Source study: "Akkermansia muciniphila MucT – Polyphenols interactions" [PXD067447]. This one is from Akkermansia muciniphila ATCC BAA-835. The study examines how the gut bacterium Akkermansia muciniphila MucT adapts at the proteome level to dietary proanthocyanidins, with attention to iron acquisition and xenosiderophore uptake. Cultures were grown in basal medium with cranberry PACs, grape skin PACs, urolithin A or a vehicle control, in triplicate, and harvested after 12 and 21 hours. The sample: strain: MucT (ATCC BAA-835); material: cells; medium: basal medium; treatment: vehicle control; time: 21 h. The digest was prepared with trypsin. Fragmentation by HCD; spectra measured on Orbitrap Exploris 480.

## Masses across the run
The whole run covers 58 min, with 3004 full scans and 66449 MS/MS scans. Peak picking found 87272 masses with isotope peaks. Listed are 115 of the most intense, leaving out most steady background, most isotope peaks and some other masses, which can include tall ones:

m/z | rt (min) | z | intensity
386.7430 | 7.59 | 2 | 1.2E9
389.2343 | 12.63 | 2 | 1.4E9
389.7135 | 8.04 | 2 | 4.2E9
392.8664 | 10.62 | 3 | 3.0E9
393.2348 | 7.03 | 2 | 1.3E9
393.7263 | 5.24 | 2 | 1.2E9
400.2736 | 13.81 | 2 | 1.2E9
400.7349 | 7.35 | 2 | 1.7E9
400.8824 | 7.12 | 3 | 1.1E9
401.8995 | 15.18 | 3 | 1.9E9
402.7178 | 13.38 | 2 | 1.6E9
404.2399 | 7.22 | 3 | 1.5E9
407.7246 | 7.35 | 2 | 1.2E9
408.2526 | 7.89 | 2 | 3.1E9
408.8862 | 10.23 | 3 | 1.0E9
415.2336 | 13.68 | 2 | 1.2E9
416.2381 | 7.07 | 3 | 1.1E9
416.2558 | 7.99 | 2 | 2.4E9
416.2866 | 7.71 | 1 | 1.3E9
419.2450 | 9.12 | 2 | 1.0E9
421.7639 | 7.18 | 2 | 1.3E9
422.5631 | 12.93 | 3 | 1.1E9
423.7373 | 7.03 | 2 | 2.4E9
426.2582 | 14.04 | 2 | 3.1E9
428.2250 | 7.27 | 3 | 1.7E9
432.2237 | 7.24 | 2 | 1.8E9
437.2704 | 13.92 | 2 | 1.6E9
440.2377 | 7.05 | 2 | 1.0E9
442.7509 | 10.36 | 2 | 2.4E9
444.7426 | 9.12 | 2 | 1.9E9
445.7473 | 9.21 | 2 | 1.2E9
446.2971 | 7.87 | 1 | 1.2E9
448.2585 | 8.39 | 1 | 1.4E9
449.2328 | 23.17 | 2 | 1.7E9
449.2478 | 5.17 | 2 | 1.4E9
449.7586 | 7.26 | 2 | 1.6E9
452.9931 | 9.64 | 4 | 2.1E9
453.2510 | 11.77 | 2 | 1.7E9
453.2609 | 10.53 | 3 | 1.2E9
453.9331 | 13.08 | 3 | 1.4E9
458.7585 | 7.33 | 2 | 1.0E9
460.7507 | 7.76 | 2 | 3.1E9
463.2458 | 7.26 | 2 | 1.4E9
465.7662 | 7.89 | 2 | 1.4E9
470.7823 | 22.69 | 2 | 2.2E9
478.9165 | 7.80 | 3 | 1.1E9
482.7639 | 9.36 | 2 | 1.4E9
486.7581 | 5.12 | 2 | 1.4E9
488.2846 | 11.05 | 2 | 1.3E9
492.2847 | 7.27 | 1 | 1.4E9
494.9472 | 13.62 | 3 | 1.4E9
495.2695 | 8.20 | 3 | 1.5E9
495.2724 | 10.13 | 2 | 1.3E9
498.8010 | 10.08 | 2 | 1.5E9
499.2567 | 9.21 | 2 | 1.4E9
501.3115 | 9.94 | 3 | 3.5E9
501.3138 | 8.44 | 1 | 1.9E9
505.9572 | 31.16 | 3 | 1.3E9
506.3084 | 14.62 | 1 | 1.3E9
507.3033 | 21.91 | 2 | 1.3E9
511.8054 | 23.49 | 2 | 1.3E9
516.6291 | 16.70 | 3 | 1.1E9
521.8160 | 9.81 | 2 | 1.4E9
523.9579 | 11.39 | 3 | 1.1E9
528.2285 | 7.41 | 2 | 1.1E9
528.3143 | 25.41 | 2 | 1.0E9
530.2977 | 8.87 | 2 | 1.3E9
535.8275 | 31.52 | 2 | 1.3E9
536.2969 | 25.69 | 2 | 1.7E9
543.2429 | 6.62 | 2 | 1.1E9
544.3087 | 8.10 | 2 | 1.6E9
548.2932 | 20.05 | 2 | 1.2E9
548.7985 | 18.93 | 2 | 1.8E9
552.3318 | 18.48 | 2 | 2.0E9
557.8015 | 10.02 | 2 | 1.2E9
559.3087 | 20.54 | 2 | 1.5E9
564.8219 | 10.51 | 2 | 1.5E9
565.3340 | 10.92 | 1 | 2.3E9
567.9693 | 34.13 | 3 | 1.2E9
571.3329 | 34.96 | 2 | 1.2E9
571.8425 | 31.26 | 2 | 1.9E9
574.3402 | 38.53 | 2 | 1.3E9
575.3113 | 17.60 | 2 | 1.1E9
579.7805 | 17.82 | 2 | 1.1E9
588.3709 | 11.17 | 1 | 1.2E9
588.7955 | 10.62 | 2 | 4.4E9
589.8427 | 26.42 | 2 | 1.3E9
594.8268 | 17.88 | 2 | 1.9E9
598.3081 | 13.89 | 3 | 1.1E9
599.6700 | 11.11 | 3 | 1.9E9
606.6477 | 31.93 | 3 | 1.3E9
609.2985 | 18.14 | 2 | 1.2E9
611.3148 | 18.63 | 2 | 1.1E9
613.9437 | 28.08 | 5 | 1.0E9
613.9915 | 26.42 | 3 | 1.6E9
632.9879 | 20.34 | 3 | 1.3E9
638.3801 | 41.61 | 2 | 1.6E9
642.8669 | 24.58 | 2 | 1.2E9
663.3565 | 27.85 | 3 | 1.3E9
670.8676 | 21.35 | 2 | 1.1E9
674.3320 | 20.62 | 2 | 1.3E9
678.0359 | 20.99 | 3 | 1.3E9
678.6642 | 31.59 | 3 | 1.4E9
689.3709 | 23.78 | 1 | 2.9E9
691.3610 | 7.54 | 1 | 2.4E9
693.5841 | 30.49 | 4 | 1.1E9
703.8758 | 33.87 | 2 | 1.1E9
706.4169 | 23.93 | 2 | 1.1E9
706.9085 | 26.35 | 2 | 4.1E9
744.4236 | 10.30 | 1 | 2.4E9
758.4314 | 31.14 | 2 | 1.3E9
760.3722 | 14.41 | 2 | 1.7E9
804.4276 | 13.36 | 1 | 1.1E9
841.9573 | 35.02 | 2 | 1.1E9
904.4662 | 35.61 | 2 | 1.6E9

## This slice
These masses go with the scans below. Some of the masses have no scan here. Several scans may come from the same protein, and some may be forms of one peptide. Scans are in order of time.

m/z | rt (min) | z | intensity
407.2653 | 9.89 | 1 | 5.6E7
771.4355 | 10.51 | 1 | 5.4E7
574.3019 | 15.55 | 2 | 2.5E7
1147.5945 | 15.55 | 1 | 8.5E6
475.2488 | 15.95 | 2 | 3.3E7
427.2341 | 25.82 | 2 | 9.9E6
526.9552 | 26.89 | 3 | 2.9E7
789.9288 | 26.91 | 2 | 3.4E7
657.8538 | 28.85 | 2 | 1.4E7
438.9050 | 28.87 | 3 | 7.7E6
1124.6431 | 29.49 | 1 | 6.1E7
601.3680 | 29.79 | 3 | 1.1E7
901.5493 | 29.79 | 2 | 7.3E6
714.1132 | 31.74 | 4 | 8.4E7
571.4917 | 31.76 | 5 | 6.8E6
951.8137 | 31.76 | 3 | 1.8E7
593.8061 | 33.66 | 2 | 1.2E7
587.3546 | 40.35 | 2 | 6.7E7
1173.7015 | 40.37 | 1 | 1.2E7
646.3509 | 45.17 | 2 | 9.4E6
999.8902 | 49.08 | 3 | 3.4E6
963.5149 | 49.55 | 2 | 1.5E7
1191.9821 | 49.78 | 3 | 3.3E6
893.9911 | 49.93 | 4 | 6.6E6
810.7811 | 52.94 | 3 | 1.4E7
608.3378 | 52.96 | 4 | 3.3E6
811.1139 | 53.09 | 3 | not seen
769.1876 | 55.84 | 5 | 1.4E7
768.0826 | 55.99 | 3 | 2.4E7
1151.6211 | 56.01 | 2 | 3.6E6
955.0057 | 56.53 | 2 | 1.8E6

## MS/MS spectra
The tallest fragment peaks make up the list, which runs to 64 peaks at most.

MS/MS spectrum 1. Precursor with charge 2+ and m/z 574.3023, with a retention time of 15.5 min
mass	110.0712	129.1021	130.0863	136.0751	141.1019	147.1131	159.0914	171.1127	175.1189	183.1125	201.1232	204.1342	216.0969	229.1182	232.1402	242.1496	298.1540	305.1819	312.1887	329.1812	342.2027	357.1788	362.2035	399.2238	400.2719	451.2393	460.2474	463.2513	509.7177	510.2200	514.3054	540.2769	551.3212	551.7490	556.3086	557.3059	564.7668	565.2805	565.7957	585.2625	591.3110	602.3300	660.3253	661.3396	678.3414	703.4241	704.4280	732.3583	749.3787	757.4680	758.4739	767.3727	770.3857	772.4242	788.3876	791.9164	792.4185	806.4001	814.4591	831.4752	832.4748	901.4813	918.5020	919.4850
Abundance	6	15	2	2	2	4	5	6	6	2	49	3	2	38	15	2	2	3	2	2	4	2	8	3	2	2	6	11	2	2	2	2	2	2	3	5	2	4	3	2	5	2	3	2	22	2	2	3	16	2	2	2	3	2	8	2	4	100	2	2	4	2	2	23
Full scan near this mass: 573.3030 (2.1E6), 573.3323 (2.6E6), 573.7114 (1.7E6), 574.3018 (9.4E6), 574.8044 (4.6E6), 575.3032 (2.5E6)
Interpretation: DLIGASQTGTGK
Match confidence: confident, 99%
Also possible: n/a
Source protein: DEAD/DEAH box helicase domain protein (Amuc_2025, B2UP64)
Assignments: y1 (147.1131); y2 (204.1342); y3 (305.1819); y4 (362.2035); y5 (463.2513); y6 (591.3110); y7 (678.3414); y8 (749.3787); y9 (806.4001); y10 (919.4850); y10 2+ (460.2474); b2 (229.1182); b3 (342.2027); b4 (399.2238); y1-H2O (129.1021); y1-NH3 (130.0863); y7-H2O (660.3253); y8-NH3 (732.3583); y9-H2O (788.3876); y10-H2O (901.4813); y10-H2O 2+ (451.2393); a2 (201.1232); int IG (171.1127); int SQ (216.0969); int IGA (242.1496); int IGAS (329.1812)

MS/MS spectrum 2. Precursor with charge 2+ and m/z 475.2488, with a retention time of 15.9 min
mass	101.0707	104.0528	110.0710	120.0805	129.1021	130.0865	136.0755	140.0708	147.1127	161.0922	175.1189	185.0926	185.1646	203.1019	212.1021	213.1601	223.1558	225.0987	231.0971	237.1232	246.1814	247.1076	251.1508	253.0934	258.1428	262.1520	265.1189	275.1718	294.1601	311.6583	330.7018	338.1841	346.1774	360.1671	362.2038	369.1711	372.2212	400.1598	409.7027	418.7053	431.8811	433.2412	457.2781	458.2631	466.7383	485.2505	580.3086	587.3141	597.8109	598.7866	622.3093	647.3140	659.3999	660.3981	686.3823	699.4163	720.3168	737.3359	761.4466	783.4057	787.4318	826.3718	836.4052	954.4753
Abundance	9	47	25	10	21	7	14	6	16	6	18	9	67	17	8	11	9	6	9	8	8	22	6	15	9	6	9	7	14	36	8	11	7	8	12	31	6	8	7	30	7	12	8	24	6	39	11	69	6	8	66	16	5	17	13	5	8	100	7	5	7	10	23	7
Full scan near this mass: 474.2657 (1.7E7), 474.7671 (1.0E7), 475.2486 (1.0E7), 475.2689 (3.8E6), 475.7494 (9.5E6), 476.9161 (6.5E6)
Interpretation: LVDHFYR
Match confidence: confident, 99%
Also possible: n/a
Source protein: DEAD/DEAH box helicase domain protein (Amuc_2025, B2UP64)
Assignments: y1 (175.1189); y2 (338.1841); y3 (485.2505); y4 (622.3093); y4 2+ (311.6583); y5 (737.3359); y5 2+ (369.1711); y6 (836.4052); y6 2+ (418.7053); b2 (213.1601); y5-NH3 (720.3168); y5-H2O 2+ (360.1671); y6-H2O 2+ (409.7027); a2 (185.1646); precursor-NH3 2+ (466.7383); int DH-CO (225.0987); int DH (253.0934); int DHF (400.1598); imm. H (110.0710); imm. F (120.0805); imm. Y (136.0755)
Another precursor seems to contribute: MPNQKDMFASQK, charge 3, m/z 475.56; its peaks: y1 (147.1127); y2 (275.1718); y3 (362.2038); y4 (433.2412); y5 (580.3086); y7 (826.3718); y8 (954.4753)

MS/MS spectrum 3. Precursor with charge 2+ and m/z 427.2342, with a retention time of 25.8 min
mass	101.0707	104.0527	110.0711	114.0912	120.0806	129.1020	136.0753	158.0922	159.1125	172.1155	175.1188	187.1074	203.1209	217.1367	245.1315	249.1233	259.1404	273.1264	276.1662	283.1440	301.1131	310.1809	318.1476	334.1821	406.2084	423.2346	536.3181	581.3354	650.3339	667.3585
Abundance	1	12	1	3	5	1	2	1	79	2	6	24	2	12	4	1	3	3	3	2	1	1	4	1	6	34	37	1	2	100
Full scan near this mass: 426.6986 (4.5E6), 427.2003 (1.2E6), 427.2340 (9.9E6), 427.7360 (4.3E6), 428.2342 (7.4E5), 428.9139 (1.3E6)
Interpretation: SVMIFTR
Match confidence: confident, 99%
Also possible: n/a
Source protein: DEAD/DEAH box helicase domain protein (Amuc_2025, B2UP64)
Assignments: y1 (175.1188); y2 (276.1662); y3 (423.2346); y4 (536.3181); y5 (667.3585); y5 2+ (334.1821); b2 (187.1074); b3 (318.1476); y1-NH3 (158.0922); y2-NH3 (259.1404); y3-NH3 (406.2084); y5-NH3 (650.3339); a2 (159.1125); int MI-CO (217.1367); int MI (245.1315); int FT (249.1233); imm. M (104.0527); imm. F (120.0806)

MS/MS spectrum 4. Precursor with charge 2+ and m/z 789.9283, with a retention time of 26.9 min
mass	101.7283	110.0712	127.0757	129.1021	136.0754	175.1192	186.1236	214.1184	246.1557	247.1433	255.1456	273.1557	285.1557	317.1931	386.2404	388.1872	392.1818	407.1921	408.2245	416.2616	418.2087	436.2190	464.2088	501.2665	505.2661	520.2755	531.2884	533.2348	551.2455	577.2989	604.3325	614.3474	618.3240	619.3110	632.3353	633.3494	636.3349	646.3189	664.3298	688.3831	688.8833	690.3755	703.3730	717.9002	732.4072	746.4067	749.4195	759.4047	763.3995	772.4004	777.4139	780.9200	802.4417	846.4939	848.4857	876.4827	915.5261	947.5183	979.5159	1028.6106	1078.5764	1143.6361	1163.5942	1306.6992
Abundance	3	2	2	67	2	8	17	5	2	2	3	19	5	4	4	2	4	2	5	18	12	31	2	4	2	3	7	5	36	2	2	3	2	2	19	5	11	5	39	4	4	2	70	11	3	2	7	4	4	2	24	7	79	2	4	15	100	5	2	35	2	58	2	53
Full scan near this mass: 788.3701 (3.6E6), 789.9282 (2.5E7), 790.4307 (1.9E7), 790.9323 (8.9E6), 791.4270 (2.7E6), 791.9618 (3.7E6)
Interpretation: SGKYDILVATDVAAR
Match confidence: confident, 99%
Also possible: n/a
Source protein: DEAD/DEAH box helicase domain protein (Amuc_2025, B2UP64)
Assignments: y1 (175.1192); y2 (246.1557); y3 (317.1931); y4 (416.2616); y5 (531.2884); y6 (632.3353); y7 (703.3730); y8 (802.4417); y9 (915.5261); y10 (1028.6106); y11 (1143.6361); y12 (1306.6992); y13 2+ (717.9002); y14 2+ (746.4067); b3 (273.1557); b4 (436.2190); b5 (551.2455); b6 (664.3298); b7 (777.4139); b8 (876.4827); b9 (947.5183); b11 (1163.5942); b3-H2O (255.1456); b4-H2O (418.2087); b5-H2O (533.2348); b6-H2O (646.3189); b7-H2O (759.4047); a4 (408.2245); a6 (636.3349); a7 (749.4195); a8 (848.4857); precursor-H2O 2+ (780.9200); int GK (186.1236); int YDI (392.1818); int KYD (407.1921); int YDIL (505.2661); int KYDI (520.2755); imm. Y (136.0754)

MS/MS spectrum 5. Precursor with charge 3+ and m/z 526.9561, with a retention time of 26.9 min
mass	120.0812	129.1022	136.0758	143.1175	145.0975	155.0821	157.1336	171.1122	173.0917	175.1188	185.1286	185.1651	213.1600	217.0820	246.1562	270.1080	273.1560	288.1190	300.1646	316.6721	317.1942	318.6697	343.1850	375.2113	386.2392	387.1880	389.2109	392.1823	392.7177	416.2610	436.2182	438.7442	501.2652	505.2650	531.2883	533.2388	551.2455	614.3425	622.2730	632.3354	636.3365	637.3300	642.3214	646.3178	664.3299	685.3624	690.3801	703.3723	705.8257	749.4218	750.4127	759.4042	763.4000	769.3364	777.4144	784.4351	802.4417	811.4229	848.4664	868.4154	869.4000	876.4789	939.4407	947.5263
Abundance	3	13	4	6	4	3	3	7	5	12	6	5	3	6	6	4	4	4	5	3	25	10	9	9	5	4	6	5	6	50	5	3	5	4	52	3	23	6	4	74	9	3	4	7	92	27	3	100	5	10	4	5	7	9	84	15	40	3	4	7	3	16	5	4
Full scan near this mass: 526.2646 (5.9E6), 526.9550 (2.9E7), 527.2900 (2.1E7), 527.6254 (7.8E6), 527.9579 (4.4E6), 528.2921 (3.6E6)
The same neutral mass as scan 4, at another charge and at about the same time. Recurring here: scan 4's y1, y2, y3, y4, y5, y6, y7 and y8.
Interpretation: SGKYDILVATDVAAR
Match confidence: confident, 99%
Also possible: n/a
Source protein: DEAD/DEAH box helicase domain protein (Amuc_2025, B2UP64)
Assignments: y1 (175.1188); y2 (246.1562); y3 (317.1942); y4 (416.2610); y5 (531.2883); y6 (632.3354); y6 2+ (316.6721); y7 (703.3723); y8 (802.4417); b3 (273.1560); b4 (436.2182); b5 (551.2455); b6 (664.3299); b7 (777.4144); b7 2+ (389.2109); b8 (876.4789); b8 2+ (438.7442); b9 (947.5263); y3-NH3 (300.1646); y7-H2O (685.3624); y7-H2O 2+ (343.1850); y8-H2O (784.4351); y8-H2O 2+ (392.7177); b5-H2O (533.2388); b6-H2O (646.3178); b7-H2O (759.4042); a6 (636.3365); a7 (749.4218); int VA-CO (143.1175); int AT-CO (145.0975); int AT-H2O (155.0821); int VA (171.1122); int AT (173.0917); int LV-CO (185.1651); int LV (213.1600); int TD (217.0820); int ATD-H2O (270.1080); int ATD (288.1190); int VATD (387.1880); int YDI (392.1823); int YDIL (505.2650); imm. Y (136.0758)

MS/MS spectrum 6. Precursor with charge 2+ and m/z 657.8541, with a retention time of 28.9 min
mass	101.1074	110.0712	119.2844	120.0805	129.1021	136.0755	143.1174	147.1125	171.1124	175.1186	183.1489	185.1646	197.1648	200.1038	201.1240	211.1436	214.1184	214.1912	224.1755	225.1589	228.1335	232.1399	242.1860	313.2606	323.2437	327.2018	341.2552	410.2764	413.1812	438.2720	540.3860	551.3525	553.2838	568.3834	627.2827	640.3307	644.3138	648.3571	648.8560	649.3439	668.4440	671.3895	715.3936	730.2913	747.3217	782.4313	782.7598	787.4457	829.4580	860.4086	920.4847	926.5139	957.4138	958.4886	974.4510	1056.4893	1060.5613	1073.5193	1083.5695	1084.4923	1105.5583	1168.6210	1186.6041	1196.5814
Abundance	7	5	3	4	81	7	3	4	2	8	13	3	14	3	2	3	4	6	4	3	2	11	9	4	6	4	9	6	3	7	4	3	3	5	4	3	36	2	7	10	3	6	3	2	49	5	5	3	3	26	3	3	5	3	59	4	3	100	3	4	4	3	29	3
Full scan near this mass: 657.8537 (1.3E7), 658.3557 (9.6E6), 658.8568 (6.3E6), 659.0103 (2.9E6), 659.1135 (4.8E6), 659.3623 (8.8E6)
Interpretation: KIVNLCPWEGR
Match confidence: confident, 99%
Also possible: n/a
Source protein: DEAD/DEAH box helicase domain protein (Amuc_2025, B2UP64)
Assignments: y1 (175.1186); y2 (232.1399); y5 (644.3138); y6 (747.3217); y7 (860.4086); y8 (974.4510); y9 (1073.5193); y10 (1186.6041); b2 (242.1860); b3 (341.2552); b5 (568.3834); b6 (671.3895); b9 (1083.5695); y5-NH3 (627.2827); y6-NH3 (730.2913); y8-NH3 (957.4138); y9-NH3 (1056.4893); b2-H2O (224.1755); b2-NH3 (225.1589); b3-H2O (323.2437); b4-NH3 (438.2720); b5-NH3 (551.3525); a1 (101.1074); a2 (214.1912); a3 (313.2606); a5 (540.3860); precursor-NH3 2+ (649.3439); int VN (214.1184); int NL (228.1335); int IVN (327.2018); int PWE (413.1812)

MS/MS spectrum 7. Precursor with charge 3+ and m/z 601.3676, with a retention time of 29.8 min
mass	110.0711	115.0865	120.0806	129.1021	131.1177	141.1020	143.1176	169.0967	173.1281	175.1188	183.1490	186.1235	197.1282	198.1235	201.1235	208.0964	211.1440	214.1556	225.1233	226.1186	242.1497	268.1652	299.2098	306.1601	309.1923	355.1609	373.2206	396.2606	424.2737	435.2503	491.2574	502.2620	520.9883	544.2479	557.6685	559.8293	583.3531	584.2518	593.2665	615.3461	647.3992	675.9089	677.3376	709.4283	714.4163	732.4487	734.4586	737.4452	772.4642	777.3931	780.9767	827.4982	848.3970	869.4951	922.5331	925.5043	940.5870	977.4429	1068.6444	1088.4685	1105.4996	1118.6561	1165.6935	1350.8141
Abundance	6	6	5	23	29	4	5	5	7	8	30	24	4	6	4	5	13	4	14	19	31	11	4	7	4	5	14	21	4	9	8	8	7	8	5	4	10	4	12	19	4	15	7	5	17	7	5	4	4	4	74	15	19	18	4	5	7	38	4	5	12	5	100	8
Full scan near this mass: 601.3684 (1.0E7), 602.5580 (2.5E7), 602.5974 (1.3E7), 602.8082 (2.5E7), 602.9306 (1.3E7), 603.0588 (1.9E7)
Interpretation: IQPIGKPQILVLEPTR
Match confidence: possible, 50%
Also possible: LQPIGKPQILVLEPTR [possible, 50%]
These differ only by I and L, which have the same mass.
Source protein: DEAD/DEAH box helicase domain protein (Amuc_2025, B2UP64)
Assignments (first sequence): y1 (175.1188); y3 (373.2206); y4 (502.2620); y5 (615.3461); y6 (714.4163); y7 (827.4982); y8 (940.5870); y9 (1068.6444); y10 (1165.6935); y10 2+ (583.3531); y11 2+ (647.3992); y12 (1350.8141); y12 2+ (675.9089); y13 2+ (732.4487); y14 2+ (780.9767); y14 3+ (520.9883); b2 (242.1497); b7 (734.4586); y14-NH3 2+ (772.4642); b2-NH3 (225.1233); a2 (214.1556); int PI-CO (183.1490); int GK (186.1235); int QP-CO (198.1235); int PI (211.1440); int QP (226.1186); int PIG (268.1652); int IGK (299.2098); int PIGK (396.2606)

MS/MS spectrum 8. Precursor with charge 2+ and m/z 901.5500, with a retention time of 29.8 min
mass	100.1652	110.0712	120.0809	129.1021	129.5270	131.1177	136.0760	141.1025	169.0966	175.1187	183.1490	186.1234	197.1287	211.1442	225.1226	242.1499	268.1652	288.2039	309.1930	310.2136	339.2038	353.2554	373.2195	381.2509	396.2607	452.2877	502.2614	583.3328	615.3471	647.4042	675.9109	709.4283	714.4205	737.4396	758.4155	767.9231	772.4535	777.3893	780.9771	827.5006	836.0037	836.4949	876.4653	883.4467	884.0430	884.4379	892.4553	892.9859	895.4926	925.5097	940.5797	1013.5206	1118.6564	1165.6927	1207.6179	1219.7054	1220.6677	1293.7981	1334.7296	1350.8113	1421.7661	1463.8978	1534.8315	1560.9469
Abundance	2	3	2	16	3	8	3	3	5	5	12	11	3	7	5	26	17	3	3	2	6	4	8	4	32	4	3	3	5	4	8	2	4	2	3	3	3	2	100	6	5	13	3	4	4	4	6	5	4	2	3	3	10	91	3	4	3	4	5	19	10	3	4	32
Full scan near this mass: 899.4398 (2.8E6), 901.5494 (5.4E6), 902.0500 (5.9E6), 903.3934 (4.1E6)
Interpretation: IQPIGKPQILVLEPTR
Match confidence: possible, 50%
Also possible: LQPIGKPQILVLEPTR [possible, 50%]
These differ only by I and L, which have the same mass.
Source protein: DEAD/DEAH box helicase domain protein (Amuc_2025, B2UP64)
Assignments (first sequence): y1 (175.1187); y3 (373.2195); y4 (502.2614); y5 (615.3471); y6 (714.4205); y7 (827.5006); y8 (940.5797); y10 (1165.6927); y11 (1293.7981); y11 2+ (647.4042); y12 (1350.8113); y12 2+ (675.9109); y13 (1463.8978); y14 (1560.9469); y14 2+ (780.9771); b2 (242.1499); b3 (339.2038); b4 (452.2877); y15-H2O 2+ (836.0037); y15-NH3 2+ (836.4949); b2-NH3 (225.1226); int PI-CO (183.1490); int GK (186.1234); int PI (211.1442); int PIG (268.1652); int PIGK (396.2607)

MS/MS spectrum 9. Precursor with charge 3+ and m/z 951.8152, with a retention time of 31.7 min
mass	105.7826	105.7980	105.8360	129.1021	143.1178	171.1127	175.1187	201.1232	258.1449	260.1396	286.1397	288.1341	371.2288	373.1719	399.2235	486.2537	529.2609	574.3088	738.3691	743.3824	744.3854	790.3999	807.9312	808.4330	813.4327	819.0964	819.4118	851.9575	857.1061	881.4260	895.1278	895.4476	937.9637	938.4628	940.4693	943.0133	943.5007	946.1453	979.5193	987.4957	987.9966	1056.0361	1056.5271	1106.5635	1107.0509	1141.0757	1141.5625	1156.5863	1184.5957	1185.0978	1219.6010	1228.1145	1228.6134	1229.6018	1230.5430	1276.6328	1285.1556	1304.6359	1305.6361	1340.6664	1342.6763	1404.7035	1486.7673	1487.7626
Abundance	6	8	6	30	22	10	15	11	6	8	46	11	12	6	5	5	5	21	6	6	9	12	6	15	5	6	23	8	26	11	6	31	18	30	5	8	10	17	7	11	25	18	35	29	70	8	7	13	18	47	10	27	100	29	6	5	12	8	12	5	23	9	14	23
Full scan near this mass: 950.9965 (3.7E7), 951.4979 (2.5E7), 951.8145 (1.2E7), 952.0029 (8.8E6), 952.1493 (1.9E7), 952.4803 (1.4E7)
Interpretation: GIDISGVTHVINYRVPENAEDYVHR
Match confidence: probable, 90%
Also possible: n/a
Source protein: DEAD/DEAH box helicase domain protein (Amuc_2025, B2UP64)
Assignments: y1 (175.1187); y4 (574.3088); y14 2+ (881.4260); y15 2+ (937.9637); y16 2+ (987.4957); y17 2+ (1056.0361); y18 2+ (1106.5635); y20 2+ (1184.5957); y21 2+ (1228.1145); b2 (171.1127); b3 (286.1397); b4 (399.2235); b5 (486.2537); b8 (743.3824); b10 (979.5193); y21-NH3 2+ (1219.6010); a2 (143.1178); a3 (258.1449); a4 (371.2288); precursor-NH3 3+ (946.1453); int DISG (373.1719); y15 2+ isotope (938.4628); y20 2+ isotope (1185.0978)

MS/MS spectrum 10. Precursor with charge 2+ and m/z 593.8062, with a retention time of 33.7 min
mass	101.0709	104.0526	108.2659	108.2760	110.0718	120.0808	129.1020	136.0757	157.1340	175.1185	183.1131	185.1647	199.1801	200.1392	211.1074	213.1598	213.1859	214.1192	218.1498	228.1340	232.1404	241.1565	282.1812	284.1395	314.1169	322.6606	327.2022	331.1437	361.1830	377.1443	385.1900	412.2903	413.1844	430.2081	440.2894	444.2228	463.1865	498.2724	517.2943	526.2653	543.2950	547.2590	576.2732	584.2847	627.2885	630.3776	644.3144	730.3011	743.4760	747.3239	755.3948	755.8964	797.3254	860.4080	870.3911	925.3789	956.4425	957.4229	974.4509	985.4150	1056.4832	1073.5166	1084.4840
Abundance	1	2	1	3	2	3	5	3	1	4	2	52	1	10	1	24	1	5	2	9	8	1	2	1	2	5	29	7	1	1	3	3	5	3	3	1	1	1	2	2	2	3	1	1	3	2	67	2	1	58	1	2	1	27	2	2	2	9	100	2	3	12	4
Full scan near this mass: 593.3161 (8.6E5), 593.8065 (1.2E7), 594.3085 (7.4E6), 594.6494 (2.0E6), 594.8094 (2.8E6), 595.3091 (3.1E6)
Compared with scan 6, this peptide measures about 128.10 Da lighter. Shared peaks include scan 6's y1, y2, y5, y6, y7, y8 and y9. Shifted by that mass: that scan's b3 to 213.1598 (b2 here), b5 to 440.2894 (b4 here), b6 to 543.2950 (b5 here).
Interpretation: IVNLCPWEGR
Match confidence: confident, 99%
Also possible: n/a
Source protein: DEAD/DEAH box helicase domain protein (Amuc_2025, B2UP64)
Assignments: y1 (175.1185); y2 (232.1404); y3 (361.1830); y4 (547.2590); y5 (644.3144); y5 2+ (322.6606); y6 (747.3239); y7 (860.4080); y8 (974.4509); y9 (1073.5166); b2 (213.1598); b3 (327.2022); b4 (440.2894); b5 (543.2950); y5-NH3 (627.2885); y6-NH3 (730.3011); y8-H2O (956.4425); y8-NH3 (957.4229); y9-NH3 (1056.4832); b5-NH3 (526.2653); a2 (185.1647); a4 (412.2903); int NL-CO (200.1392); int VN (214.1192); int NL (228.1340); int PW (284.1395); int NLC (331.1437); int PWE (413.1844); int VNLC (430.2081)

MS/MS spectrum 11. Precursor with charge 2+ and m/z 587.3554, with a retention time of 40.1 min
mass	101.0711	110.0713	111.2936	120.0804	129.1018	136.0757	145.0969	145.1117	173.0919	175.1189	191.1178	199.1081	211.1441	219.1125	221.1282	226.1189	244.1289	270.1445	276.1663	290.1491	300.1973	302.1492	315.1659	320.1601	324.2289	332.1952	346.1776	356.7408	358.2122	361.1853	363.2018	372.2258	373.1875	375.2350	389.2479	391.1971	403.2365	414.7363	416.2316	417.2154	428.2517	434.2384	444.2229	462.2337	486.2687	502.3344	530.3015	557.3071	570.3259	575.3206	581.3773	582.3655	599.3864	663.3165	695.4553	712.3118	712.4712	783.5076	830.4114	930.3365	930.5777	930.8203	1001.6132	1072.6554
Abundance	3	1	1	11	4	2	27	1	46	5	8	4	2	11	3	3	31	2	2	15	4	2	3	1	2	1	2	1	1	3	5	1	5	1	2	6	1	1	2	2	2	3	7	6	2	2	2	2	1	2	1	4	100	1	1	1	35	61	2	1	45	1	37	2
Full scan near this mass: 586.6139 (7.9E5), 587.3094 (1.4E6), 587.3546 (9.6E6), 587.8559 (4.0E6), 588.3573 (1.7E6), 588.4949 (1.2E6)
Interpretation: TAAFALPLLTR
Match confidence: confident, 99%
Also possible: n/a
Source protein: DEAD/DEAH box helicase domain protein (Amuc_2025, B2UP64)
Assignments: y1 (175.1189); y2 (276.1663); y3 (389.2479); y4 (502.3344); y5 (599.3864); y5 2+ (300.1973); y6 (712.4712); y6 2+ (356.7408); y7 (783.5076); y8 (930.5777); y9 (1001.6132); y10 (1072.6554); b2 (173.0919); b3 (244.1289); b4 (391.1971); b5 (462.2337); b6 (575.3206); y3-NH3 (372.2258); y5-H2O (581.3773); y5-NH3 (582.3655); b3-H2O (226.1189); b4-H2O (373.1875); b5-H2O (444.2229); b6-H2O (557.3071); a2 (145.0969); a4 (363.2018); a5 (434.2384); int AF-CO (191.1178); int LP (211.1441); int AF (219.1125); int AAF (290.1491); int LPL (324.2289); int FAL (332.1952); int AAFA (361.1853); int AFAL (403.2365); imm. F (120.0804)

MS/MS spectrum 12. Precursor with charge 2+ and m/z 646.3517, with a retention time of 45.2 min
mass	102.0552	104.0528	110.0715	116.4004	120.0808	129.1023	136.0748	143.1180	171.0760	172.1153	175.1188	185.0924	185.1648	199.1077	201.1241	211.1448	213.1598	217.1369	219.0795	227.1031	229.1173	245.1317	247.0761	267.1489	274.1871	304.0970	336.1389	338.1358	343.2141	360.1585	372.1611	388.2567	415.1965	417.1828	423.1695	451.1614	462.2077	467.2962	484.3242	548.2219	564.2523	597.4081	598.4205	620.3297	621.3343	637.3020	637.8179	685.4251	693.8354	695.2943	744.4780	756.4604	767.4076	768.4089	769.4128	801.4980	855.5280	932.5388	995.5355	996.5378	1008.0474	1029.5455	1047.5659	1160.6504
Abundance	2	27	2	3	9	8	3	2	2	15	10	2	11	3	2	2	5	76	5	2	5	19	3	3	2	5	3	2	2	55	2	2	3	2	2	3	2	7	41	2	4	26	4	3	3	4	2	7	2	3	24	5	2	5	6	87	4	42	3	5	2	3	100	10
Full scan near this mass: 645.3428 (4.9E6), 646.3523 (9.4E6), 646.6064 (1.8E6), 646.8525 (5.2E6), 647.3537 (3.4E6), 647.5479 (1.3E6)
Interpretation: MLDMGFLPIVR
Match confidence: confident, 99%
Also possible: n/a
Source protein: DEAD/DEAH box helicase domain protein (Amuc_2025, B2UP64)
Assignments: y1 (175.1188); y2 (274.1871); y4 (484.3242); y5 (597.4081); y6 (744.4780); y7 (801.4980); y8 (932.5388); y9 (1047.5659); y10 (1160.6504); b2 (245.1317); b3 (360.1585); b5 (548.2219); b6 (695.2943); y4-NH3 (467.2962); y9-H2O (1029.5455); a2 (217.1369); int IV-CO (185.1648); int LD-CO (201.1241); int LP (211.1448); int IV (213.1598); int DM-CO (219.0795); int LD (229.1173); int DM (247.0761); int DMG (304.0970); int MGF (336.1389); int LDMG (417.1828); int DMGF (451.1614); imm. M (104.0528); imm. F (120.0808)

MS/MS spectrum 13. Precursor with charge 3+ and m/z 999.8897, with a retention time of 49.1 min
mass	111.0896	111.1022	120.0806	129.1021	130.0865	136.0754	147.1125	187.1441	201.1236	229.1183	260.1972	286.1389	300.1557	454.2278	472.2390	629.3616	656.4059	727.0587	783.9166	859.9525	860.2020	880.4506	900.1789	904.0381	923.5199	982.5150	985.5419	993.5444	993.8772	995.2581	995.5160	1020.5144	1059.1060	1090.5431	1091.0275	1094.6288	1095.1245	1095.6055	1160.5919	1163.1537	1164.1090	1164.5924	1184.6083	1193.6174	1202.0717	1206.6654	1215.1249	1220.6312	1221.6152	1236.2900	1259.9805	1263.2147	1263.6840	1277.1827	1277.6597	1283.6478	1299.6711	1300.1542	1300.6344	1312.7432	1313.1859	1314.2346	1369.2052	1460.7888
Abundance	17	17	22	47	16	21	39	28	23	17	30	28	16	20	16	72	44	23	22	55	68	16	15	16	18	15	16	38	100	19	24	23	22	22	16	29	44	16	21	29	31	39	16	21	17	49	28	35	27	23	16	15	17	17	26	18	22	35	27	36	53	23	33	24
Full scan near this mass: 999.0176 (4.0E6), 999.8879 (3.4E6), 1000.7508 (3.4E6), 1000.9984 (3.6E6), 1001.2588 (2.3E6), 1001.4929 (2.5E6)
Interpretation: EVAATISHAFYPVALDQRDELLLALLK isolated at M+1
Match confidence: confident, 99%
Also possible: n/a
Source protein: DEAD/DEAH box helicase domain protein (Amuc_2025, B2UP64)
Assignments: y1 (147.1125); y2 (260.1972); y3 2+ (187.1441); y11 2+ (656.4059); y16 2+ (904.0381); y18 2+ (1059.1060); y19 2+ (1094.6288); y20 2+ (1163.1537); y21 2+ (1206.6654); y22 2+ (1263.2147); y25 3+ (923.5199); b2 (229.1183); b3 (300.1557); b5 (472.2390); b9 (880.4506); b22 2+ (1220.6312); b23 2+ (1277.1827); y1-H2O (129.1021); y1-NH3 (130.0865); b5-H2O (454.2278); a2 (201.1236); precursor-H2O 3+ (993.5444); precursor-NH3 3+ (993.8772); imm. F (120.0806); imm. Y (136.0754); y19 2+ isotope (1095.1245)

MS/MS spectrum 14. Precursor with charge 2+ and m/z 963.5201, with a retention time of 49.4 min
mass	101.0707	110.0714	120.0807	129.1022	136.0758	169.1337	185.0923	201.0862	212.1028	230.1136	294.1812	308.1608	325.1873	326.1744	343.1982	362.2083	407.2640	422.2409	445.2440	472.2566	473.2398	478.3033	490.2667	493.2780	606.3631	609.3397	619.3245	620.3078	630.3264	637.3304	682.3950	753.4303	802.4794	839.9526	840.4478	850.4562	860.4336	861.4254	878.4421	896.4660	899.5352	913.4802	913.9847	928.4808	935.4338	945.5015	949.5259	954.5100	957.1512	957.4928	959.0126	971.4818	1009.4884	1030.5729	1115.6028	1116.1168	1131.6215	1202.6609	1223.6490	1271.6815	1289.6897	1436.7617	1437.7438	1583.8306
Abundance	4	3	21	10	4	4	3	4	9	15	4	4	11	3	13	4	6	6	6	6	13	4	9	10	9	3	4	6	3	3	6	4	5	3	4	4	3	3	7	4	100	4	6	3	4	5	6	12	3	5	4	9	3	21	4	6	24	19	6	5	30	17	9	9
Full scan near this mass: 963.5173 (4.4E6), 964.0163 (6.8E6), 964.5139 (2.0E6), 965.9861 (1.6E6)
Interpretation: QTLFFSATMPPVIAGFAK
Match confidence: probable, 90%
Also possible: n/a
Source protein: DEAD/DEAH box helicase domain protein (Amuc_2025, B2UP64)
Assignments: y4 (422.2409); y5 (493.2780); y6 (606.3631); y8 (802.4794); y9 (899.5352); y10 (1030.5729); y11 (1131.6215); y12 (1202.6609); y13 (1289.6897); y14 (1436.7617); y15 (1583.8306); b2 (230.1136); b3 (343.1982); b4 (490.2667); b5 (637.3304); y1-H2O (129.1022); y13-H2O (1271.6815); y16-H2O 2+ (839.9526); y16-NH3 2+ (840.4478); b2-H2O (212.1028); b3-H2O (325.1873); b3-NH3 (326.1744); b4-H2O (472.2566); b4-NH3 (473.2398); b5-H2O (619.3245); b5-NH3 (620.3078); b8-H2O (878.4421); b9-H2O (1009.4884); a1 (101.0707); a5 (609.3397); precursor-H2O 2+ (954.5100); int PPV (294.1812); int TLF (362.2083); int PPVI (407.2640); int PPVIA (478.3033); imm. F (120.0807)

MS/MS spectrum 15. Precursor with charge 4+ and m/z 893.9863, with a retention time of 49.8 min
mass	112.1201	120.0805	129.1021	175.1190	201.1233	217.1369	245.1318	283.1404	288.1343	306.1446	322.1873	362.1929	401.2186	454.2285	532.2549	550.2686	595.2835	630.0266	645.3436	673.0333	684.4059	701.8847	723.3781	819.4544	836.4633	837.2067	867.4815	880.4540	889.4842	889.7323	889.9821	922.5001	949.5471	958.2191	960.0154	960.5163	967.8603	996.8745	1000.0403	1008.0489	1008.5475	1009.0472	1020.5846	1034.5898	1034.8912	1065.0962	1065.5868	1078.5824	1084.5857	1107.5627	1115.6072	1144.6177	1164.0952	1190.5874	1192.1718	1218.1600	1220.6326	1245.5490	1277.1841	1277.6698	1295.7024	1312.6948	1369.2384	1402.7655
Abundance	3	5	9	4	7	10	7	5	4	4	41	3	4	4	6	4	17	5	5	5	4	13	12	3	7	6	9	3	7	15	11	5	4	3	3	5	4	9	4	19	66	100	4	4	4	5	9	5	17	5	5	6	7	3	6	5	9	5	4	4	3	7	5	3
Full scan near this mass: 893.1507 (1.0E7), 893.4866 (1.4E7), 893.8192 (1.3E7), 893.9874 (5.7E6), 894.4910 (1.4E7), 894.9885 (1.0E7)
Interpretation: EVAATISHAFYPVALDQRDELLLALLKGTDFR
Match confidence: confident, 99%
Also possible: n/a
Source protein: DEAD/DEAH box helicase domain protein (Amuc_2025, B2UP64)
Assignments: y1 (175.1190); y2 (322.1873); y5 (595.2835); y6 (723.3781); y6 2+ (362.1929); y7 (836.4633); y8 (949.5471); y9 (1020.5846); y16 3+ (630.0266); y21 2+ (1192.1718); y25 3+ (967.8603); y26 3+ (996.8745); y30 3+ (1115.6072); b9 (880.4540); b11 (1190.5874); b21 2+ (1164.0952); b22 2+ (1220.6326); b23 2+ (1277.1841); b24 2+ (1312.6948); b25 2+ (1369.2384); b30 3+ (1084.5857); b5-H2O (454.2285); a2 (201.1233); precursor-H2O 4+ (889.4842); precursor-NH3 4+ (889.7323); imm. F (120.0805); precursor-NH3 4+ isotope (889.9821)

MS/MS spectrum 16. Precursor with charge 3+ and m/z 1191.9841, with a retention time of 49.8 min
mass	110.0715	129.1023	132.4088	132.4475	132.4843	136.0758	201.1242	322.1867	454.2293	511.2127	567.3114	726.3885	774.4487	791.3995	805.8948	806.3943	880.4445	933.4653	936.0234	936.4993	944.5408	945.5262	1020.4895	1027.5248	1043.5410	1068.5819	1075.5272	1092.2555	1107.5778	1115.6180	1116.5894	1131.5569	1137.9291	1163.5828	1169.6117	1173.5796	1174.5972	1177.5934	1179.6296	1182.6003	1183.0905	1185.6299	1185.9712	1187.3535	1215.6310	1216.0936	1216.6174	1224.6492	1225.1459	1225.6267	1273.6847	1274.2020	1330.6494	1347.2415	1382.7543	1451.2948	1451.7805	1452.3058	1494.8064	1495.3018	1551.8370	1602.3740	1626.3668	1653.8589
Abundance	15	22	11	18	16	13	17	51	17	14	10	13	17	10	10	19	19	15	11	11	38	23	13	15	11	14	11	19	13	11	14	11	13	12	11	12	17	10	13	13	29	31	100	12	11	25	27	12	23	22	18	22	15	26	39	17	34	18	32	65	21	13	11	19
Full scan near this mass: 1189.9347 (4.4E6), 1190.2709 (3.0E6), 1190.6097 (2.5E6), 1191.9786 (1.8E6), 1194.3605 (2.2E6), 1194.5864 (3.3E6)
Interpretation: EVAATISHAFYPVALDQRDELLLALLKGTDFR isolated at M+1
Match confidence: possible, 60%
Also possible: n/a
Source protein: DEAD/DEAH box helicase domain protein (Amuc_2025, B2UP64), if the peptide is right
Assignments: y2 (322.1867); y16 2+ (944.5408); y22 2+ (1273.6847); y23 2+ (1347.2415); y24 2+ (1382.7543); y25 2+ (1451.2948); y26 2+ (1494.8064); b9 (880.4445); b10 (1027.5248); b30 2+ (1626.3668); y16-NH3 2+ (936.0234); b5-H2O (454.2293); b6-H2O (567.3114); b8-H2O (791.3995); a2 (201.1242); precursor-H2O 3+ (1185.6299); precursor-NH3 3+ (1185.9712); imm. H (110.0715); imm. Y (136.0758); y26 2+ isotope (1495.3018)

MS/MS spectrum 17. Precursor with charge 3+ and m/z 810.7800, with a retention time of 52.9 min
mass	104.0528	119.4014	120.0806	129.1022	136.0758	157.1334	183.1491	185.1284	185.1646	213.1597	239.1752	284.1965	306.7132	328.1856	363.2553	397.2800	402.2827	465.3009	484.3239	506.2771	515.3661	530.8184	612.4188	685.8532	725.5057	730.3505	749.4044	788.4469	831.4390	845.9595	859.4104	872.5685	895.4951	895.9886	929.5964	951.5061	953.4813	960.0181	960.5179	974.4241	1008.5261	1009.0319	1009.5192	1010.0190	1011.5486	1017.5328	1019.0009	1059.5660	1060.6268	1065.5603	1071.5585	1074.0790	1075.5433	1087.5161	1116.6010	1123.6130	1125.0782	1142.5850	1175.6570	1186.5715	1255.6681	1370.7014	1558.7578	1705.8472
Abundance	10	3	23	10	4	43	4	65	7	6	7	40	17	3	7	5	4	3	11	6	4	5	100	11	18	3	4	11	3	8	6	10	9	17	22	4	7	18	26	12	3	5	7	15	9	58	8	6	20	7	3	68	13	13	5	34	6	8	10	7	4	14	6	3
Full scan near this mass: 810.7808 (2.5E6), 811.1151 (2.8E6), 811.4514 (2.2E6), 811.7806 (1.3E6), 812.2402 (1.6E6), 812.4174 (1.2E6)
Interpretation: ALVLDEVDRMLDMGFLPIVRK
Match confidence: confident, 99%
Also possible: n/a
Source protein: DEAD/DEAH box helicase domain protein (Amuc_2025, B2UP64)
Assignments: y3 (402.2827); y4 (515.3661); y5 (612.4188); y5 2+ (306.7132); y6 (725.5057); y6 2+ (363.2553); y7 (872.5685); y8 (929.5964); y8 2+ (465.3009); y9 (1060.6268); y9 2+ (530.8184); y10 (1175.6570); y13 2+ (788.4469); y14 2+ (845.9595); y15 2+ (895.4951); y16 2+ (960.0181); y17 2+ (1017.5328); y18 2+ (1074.0790); y19 2+ (1123.6130); y19 3+ (749.4044); b2 (185.1284); b3 (284.1965); b4 (397.2800); b9 (1011.5486); b9 2+ (506.2771); b10 (1142.5850); b11 (1255.6681); b12 (1370.7014); b12 2+ (685.8532); b14 (1558.7578); b15 (1705.8472); y1-H2O (129.1022); y16-NH3 2+ (951.5061); y17-H2O 2+ (1008.5261); y18-NH3 2+ (1065.5603); a2 (157.1334); int LV-CO (185.1646); int LV (213.1597); int VLD (328.1856); imm. M (104.0528); imm. F (120.0806); y15 2+ isotope (895.9886); y16 2+ isotope (960.5179); y17-H2O 2+ isotope (1009.0319)

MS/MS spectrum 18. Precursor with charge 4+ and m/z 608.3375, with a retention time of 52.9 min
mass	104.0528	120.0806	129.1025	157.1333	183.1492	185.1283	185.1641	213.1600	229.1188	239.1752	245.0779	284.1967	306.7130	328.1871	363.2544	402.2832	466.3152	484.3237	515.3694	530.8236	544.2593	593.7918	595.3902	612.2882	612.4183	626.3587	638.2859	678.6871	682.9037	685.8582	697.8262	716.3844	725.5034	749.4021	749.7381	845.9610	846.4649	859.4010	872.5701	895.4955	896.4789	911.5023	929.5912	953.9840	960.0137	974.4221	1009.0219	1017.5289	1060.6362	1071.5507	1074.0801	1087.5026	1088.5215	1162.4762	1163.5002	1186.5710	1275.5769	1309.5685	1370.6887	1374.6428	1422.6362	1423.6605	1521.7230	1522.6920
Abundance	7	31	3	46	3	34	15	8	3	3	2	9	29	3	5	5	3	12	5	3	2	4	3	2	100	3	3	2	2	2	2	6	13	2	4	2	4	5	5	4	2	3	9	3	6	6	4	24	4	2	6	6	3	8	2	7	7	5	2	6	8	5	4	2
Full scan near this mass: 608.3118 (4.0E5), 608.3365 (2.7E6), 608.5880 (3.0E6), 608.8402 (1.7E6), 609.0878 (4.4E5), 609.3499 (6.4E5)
Same neutral mass as scan 17, in a different charge state and at about the same time. The peaks in common include that scan's y9, y9 2+, y14 2+, y15 2+, y16 2+, y17 2+, y18 2+ and y19 3+.
Interpretation: ALVLDEVDRMLDMGFLPIVRK
Match confidence: confident, 99%
Also possible: n/a
Source protein: DEAD/DEAH box helicase domain protein (Amuc_2025, B2UP64)
Assignments: y3 (402.2832); y4 (515.3694); y5 (612.4183); y5 2+ (306.7130); y6 (725.5034); y6 2+ (363.2544); y7 (872.5701); y8 (929.5912); y9 (1060.6362); y9 2+ (530.8236); y14 2+ (845.9610); y15 2+ (895.4955); y16 2+ (960.0137); y17 2+ (1017.5289); y17 3+ (678.6871); y18 2+ (1074.0801); y18 3+ (716.3844); y19 3+ (749.4021); b2 (185.1283); b3 (284.1967); b12 (1370.6887); b12 2+ (685.8582); y1-H2O (129.1025); y5-NH3 (595.3902); y17-NH3 2+ (1009.0219); a2 (157.1333); int LV-CO (185.1641); int LV (213.1600); int LD (229.1188); int DE (245.0779); int VLD (328.1871); int PIVR (466.3152); imm. M (104.0528); imm. F (120.0806); y19 3+ isotope (749.7381); y14 2+ isotope (846.4649)

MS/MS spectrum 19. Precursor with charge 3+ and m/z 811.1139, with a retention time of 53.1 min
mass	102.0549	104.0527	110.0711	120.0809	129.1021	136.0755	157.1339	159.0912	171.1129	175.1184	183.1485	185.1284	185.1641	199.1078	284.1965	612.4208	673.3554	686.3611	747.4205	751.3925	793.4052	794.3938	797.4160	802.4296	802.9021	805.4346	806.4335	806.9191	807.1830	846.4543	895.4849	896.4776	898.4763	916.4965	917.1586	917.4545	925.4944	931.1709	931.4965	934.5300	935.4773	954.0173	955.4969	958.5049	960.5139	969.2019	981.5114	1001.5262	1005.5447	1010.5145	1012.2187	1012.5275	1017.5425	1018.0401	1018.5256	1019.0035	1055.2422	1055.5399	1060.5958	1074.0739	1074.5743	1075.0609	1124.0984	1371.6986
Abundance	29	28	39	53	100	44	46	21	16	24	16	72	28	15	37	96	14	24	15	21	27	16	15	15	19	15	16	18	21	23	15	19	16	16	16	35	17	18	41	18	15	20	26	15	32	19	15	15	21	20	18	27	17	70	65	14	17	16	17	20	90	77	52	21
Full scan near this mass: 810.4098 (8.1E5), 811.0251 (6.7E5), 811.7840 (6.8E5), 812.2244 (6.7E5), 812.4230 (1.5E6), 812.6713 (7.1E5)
Interpretation: unidentified

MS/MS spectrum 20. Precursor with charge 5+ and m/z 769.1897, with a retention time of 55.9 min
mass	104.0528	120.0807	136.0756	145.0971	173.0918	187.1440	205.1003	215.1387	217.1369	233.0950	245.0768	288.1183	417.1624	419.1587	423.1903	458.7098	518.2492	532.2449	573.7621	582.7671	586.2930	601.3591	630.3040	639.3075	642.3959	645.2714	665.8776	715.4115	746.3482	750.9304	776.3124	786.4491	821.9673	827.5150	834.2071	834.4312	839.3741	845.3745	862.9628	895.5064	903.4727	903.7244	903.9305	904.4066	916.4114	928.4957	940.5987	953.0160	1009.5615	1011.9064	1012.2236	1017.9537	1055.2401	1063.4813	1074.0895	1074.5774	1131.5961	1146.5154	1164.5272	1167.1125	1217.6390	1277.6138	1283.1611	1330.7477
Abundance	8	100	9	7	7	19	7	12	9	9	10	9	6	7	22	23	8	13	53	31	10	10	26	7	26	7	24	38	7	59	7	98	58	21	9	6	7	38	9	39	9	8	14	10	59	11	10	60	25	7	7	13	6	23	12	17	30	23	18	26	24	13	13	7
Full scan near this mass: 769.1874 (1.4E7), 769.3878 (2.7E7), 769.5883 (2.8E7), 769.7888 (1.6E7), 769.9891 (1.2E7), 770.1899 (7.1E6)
Interpretation: TGRAEASGDAFTIMTADELDFAAAVENFIGKPIERK
Match confidence: confident, 99%
Also possible: n/a
Source protein: DEAD/DEAH box helicase domain protein (Amuc_2025, B2UP64)
Assignments: y5 (642.3959); y7 (827.5150); y8 (940.5987); y10 2+ (601.3591); y11 (1330.7477); y11 2+ (665.8776); y12 2+ (715.4115); y13 2+ (750.9304); y14 2+ (786.4491); y15 2+ (821.9673); y16 2+ (895.5064); y17 2+ (953.0160); y18 2+ (1009.5615); y19 2+ (1074.0895); y20 2+ (1131.5961); y21 2+ (1167.1125); y22 2+ (1217.6390); y23 2+ (1283.1611); b6 (586.2930); b9 (845.3745); b9 2+ (423.1903); b10 (916.4114); b10 2+ (458.7098); b11 (1063.4813); b11 2+ (532.2449); b12 (1164.5272); b12 2+ (582.7671); b13 (1277.6138); b13 2+ (639.3075); b12-H2O (1146.5154); b12-H2O 2+ (573.7621); b13-H2O 2+ (630.3040); b15-H2O 2+ (746.3482); b17-H2O 2+ (839.3741); b20-H2O 2+ (1017.9537); int TA-CO (145.0971); int TA (173.0918); int TI-CO (187.1440); int MT-CO (205.1003); int TI (215.1387); int MT (233.0950); int DE (245.0768); int EAS (288.1183); int TADE (417.1624); int MTAD (419.1587); imm. M (104.0528); imm. F (120.0807)

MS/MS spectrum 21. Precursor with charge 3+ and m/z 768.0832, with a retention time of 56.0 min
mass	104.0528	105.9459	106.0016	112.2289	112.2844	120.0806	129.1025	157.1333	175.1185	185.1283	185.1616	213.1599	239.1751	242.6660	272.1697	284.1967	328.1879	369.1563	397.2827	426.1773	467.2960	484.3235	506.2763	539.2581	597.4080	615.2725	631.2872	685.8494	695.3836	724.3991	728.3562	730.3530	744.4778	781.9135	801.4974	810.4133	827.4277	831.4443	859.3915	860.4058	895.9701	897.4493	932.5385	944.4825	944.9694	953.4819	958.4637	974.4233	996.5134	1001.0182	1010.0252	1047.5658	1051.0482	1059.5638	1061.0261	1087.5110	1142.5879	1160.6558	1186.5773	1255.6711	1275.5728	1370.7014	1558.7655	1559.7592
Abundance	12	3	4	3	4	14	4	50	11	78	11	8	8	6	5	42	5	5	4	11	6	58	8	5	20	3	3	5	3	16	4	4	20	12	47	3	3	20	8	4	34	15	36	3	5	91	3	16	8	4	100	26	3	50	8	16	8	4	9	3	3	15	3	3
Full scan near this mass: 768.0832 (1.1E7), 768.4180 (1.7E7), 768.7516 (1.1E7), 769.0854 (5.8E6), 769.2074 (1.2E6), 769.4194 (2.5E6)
Compared with scan 17, the neutral mass is about 128.09 Da lighter. The peaks in common include scan 17's b3, b4, b9 2+, b10, b11, b12, b12 2+ and b14. Moved by the same mass, divided by the ion's charge: that scan's y5 to 484.3235 (y4 here), y5 2+ to 242.6660 (y4 2+ here), y6 to 597.4080 (y5 here), y7 to 744.4778 (y6 here), y8 to 801.4974 (y7 here).
Interpretation: ALVLDEVDRMLDMGFLPIVR
Match confidence: confident, 99%
Also possible: n/a
Source protein: DEAD/DEAH box helicase domain protein (Amuc_2025, B2UP64)
Assignments: y1 (175.1185); y4 (484.3235); y4 2+ (242.6660); y5 (597.4080); y6 (744.4778); y7 (801.4974); y8 (932.5385); y9 (1047.5658); y10 (1160.6558); y12 2+ (724.3991); y13 2+ (781.9135); y14 2+ (831.4443); y15 2+ (895.9701); y16 2+ (953.4819); y17 2+ (1010.0252); y18 2+ (1059.5638); b2 (185.1283); b3 (284.1967); b4 (397.2827); b9 2+ (506.2763); b10 (1142.5879); b11 (1255.6711); b12 (1370.7014); b12 2+ (685.8494); b14 (1558.7655); y4-NH3 (467.2960); y16-H2O 2+ (944.4825); y16-NH3 2+ (944.9694); y17-H2O 2+ (1001.0182); y18-NH3 2+ (1051.0482); a2 (157.1333); int LV (213.1599); int VLD (328.1879); imm. M (104.0528); imm. F (120.0806); b14 isotope (1559.7592)

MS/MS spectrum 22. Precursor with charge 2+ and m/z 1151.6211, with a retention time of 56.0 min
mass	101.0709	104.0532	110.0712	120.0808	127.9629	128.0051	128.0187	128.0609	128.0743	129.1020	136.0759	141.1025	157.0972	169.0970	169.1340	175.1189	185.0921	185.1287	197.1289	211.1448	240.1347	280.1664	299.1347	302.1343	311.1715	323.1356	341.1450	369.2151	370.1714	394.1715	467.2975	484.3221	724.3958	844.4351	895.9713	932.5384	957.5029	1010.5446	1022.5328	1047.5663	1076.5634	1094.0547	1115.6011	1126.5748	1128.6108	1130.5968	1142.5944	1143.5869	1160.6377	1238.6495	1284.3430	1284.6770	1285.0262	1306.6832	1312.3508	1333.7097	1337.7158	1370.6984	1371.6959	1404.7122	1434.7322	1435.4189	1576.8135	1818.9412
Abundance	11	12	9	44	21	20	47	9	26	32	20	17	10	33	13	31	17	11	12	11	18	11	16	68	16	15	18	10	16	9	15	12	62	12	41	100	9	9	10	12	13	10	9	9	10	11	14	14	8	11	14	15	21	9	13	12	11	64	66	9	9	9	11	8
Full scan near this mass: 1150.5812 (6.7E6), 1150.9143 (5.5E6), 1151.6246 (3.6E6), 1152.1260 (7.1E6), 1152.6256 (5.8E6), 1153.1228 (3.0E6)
Same neutral mass as scan 21, at another charge and at about the same time. The peaks in common include that scan's b12, y1, y4, y8, y9, y10, y12 2+ and y15 2+.
Interpretation: ALVLDEVDRMLDMGFLPIVR
Match confidence: probable, 90%
Also possible: n/a
Source protein: DEAD/DEAH box helicase domain protein (Amuc_2025, B2UP64)
Assignments: y1 (175.1189); y4 (484.3221); y8 (932.5384); y9 (1047.5663); y10 (1160.6377); y12 2+ (724.3958); y15 2+ (895.9713); b2 (185.1287); b10 (1142.5944); b12 (1370.6984); b16 (1818.9412); y4-NH3 (467.2975); b11-NH3 (1238.6495); imm. M (104.0532); imm. F (120.0808); b12 isotope (1371.6959)

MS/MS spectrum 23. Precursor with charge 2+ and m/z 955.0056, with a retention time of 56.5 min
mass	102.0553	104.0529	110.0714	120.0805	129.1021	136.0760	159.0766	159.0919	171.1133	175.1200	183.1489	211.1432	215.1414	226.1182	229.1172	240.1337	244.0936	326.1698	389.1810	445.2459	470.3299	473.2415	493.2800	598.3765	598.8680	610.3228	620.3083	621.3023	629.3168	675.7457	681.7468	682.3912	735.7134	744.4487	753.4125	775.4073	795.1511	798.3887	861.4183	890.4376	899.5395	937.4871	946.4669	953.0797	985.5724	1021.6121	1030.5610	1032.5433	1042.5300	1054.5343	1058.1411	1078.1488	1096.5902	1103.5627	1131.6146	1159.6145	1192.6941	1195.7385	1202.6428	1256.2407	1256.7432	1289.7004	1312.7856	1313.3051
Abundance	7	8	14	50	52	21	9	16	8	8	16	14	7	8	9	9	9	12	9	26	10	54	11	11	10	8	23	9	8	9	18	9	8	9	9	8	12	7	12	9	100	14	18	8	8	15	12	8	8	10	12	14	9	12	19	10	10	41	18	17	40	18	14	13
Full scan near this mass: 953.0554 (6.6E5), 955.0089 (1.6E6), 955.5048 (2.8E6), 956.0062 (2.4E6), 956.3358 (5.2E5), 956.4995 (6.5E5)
Relative to scan 14, this peptide measures about 17.03 Da lighter. The peaks in common include scan 14's y5, y9, y10, y11, y12 and y13. Shifted by that mass: that scan's b3 to 326.1698, b4 to 473.2415, b5 to 620.3083.
Interpretation: [Gln->pyro-Glu]-QTLFFSATMPPVIAGFAK
Match confidence: probable, 90%
Also possible: n/a
Source protein: DEAD/DEAH box helicase domain protein (Amuc_2025, B2UP64)
Assignments: y5 (493.2800); y9 (899.5395); y10 (1030.5610); y11 (1131.6146); y12 (1202.6428); y13 (1289.7004); b3 (326.1698); b4 (473.2415); b5 (620.3083); y1-H2O (129.1021); b8-H2O (861.4183); a4 (445.2459); imm. M (104.0529); imm. F (120.0805)

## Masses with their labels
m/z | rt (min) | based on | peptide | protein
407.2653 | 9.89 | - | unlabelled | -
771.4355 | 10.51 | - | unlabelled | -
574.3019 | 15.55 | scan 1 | DLIGASQTGTGK | DEAD/DEAH box helicase domain protein (B2UP64)
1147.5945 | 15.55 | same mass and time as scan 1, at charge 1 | DLIGASQTGTGK | DEAD/DEAH box helicase domain protein (B2UP64)
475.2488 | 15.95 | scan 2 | LVDHFYR | DEAD/DEAH box helicase domain protein (B2UP64)
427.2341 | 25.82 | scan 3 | SVMIFTR | DEAD/DEAH box helicase domain protein (B2UP64)
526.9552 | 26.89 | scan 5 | SGKYDILVATDVAAR | DEAD/DEAH box helicase domain protein (B2UP64)
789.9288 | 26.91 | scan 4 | SGKYDILVATDVAAR | DEAD/DEAH box helicase domain protein (B2UP64)
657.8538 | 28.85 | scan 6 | KIVNLCPWEGR | DEAD/DEAH box helicase domain protein (B2UP64)
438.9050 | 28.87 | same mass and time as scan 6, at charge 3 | KIVNLCPWEGR | DEAD/DEAH box helicase domain protein (B2UP64)
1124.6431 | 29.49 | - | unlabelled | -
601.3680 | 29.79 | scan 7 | IQPIGKPQILVLEPTR (I or L uncertain) | DEAD/DEAH box helicase domain protein (B2UP64)
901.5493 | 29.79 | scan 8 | IQPIGKPQILVLEPTR (I or L uncertain) | DEAD/DEAH box helicase domain protein (B2UP64)
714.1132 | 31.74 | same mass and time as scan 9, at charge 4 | GIDISGVTHVINYRVPENAEDYVHR | DEAD/DEAH box helicase domain protein (B2UP64)
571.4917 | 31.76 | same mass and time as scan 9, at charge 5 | GIDISGVTHVINYRVPENAEDYVHR | DEAD/DEAH box helicase domain protein (B2UP64)
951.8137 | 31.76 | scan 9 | GIDISGVTHVINYRVPENAEDYVHR | DEAD/DEAH box helicase domain protein (B2UP64)
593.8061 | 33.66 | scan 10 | IVNLCPWEGR | DEAD/DEAH box helicase domain protein (B2UP64)
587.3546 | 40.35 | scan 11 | TAAFALPLLTR | DEAD/DEAH box helicase domain protein (B2UP64)
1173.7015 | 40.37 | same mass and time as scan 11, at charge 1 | TAAFALPLLTR | DEAD/DEAH box helicase domain protein (B2UP64)
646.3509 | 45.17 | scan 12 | MLDMGFLPIVR | DEAD/DEAH box helicase domain protein (B2UP64)
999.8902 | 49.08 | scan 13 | EVAATISHAFYPVALDQRDELLLALLK isolated at M+1 | DEAD/DEAH box helicase domain protein (B2UP64)
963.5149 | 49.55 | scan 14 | QTLFFSATMPPVIAGFAK | DEAD/DEAH box helicase domain protein (B2UP64)
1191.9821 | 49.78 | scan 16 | EVAATISHAFYPVALDQRDELLLALLKGTDFR isolated at M+1 (uncertain) | DEAD/DEAH box helicase domain protein (B2UP64), if the peptide is right
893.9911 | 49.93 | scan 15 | EVAATISHAFYPVALDQRDELLLALLKGTDFR | DEAD/DEAH box helicase domain protein (B2UP64)
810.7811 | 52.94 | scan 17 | ALVLDEVDRMLDMGFLPIVRK | DEAD/DEAH box helicase domain protein (B2UP64)
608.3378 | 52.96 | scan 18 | ALVLDEVDRMLDMGFLPIVRK | DEAD/DEAH box helicase domain protein (B2UP64)
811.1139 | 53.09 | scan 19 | unlabelled | -
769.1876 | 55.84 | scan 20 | TGRAEASGDAFTIMTADELDFAAAVENFIGKPIERK | DEAD/DEAH box helicase domain protein (B2UP64)
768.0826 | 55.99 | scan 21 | ALVLDEVDRMLDMGFLPIVR | DEAD/DEAH box helicase domain protein (B2UP64)
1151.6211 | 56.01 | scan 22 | ALVLDEVDRMLDMGFLPIVR | DEAD/DEAH box helicase domain protein (B2UP64)
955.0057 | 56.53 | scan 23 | [Gln->pyro-Glu]-QTLFFSATMPPVIAGFAK | DEAD/DEAH box helicase domain protein (B2UP64)

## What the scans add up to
- Scans 1, 2, 3, 4, 5, 6, 7, 8, 9, 10, 11, 12, 13, 14, 15, 17, 18, 20, 21, 22 and 23: 16 peptides of DEAD/DEAH box helicase domain protein (Amuc_2025, B2UP64). These scans cover residues 40-78, 129-135, 145-193, 208-246, 288-327 and 331-366 of its 400 residues. Scan 16 may belong here too.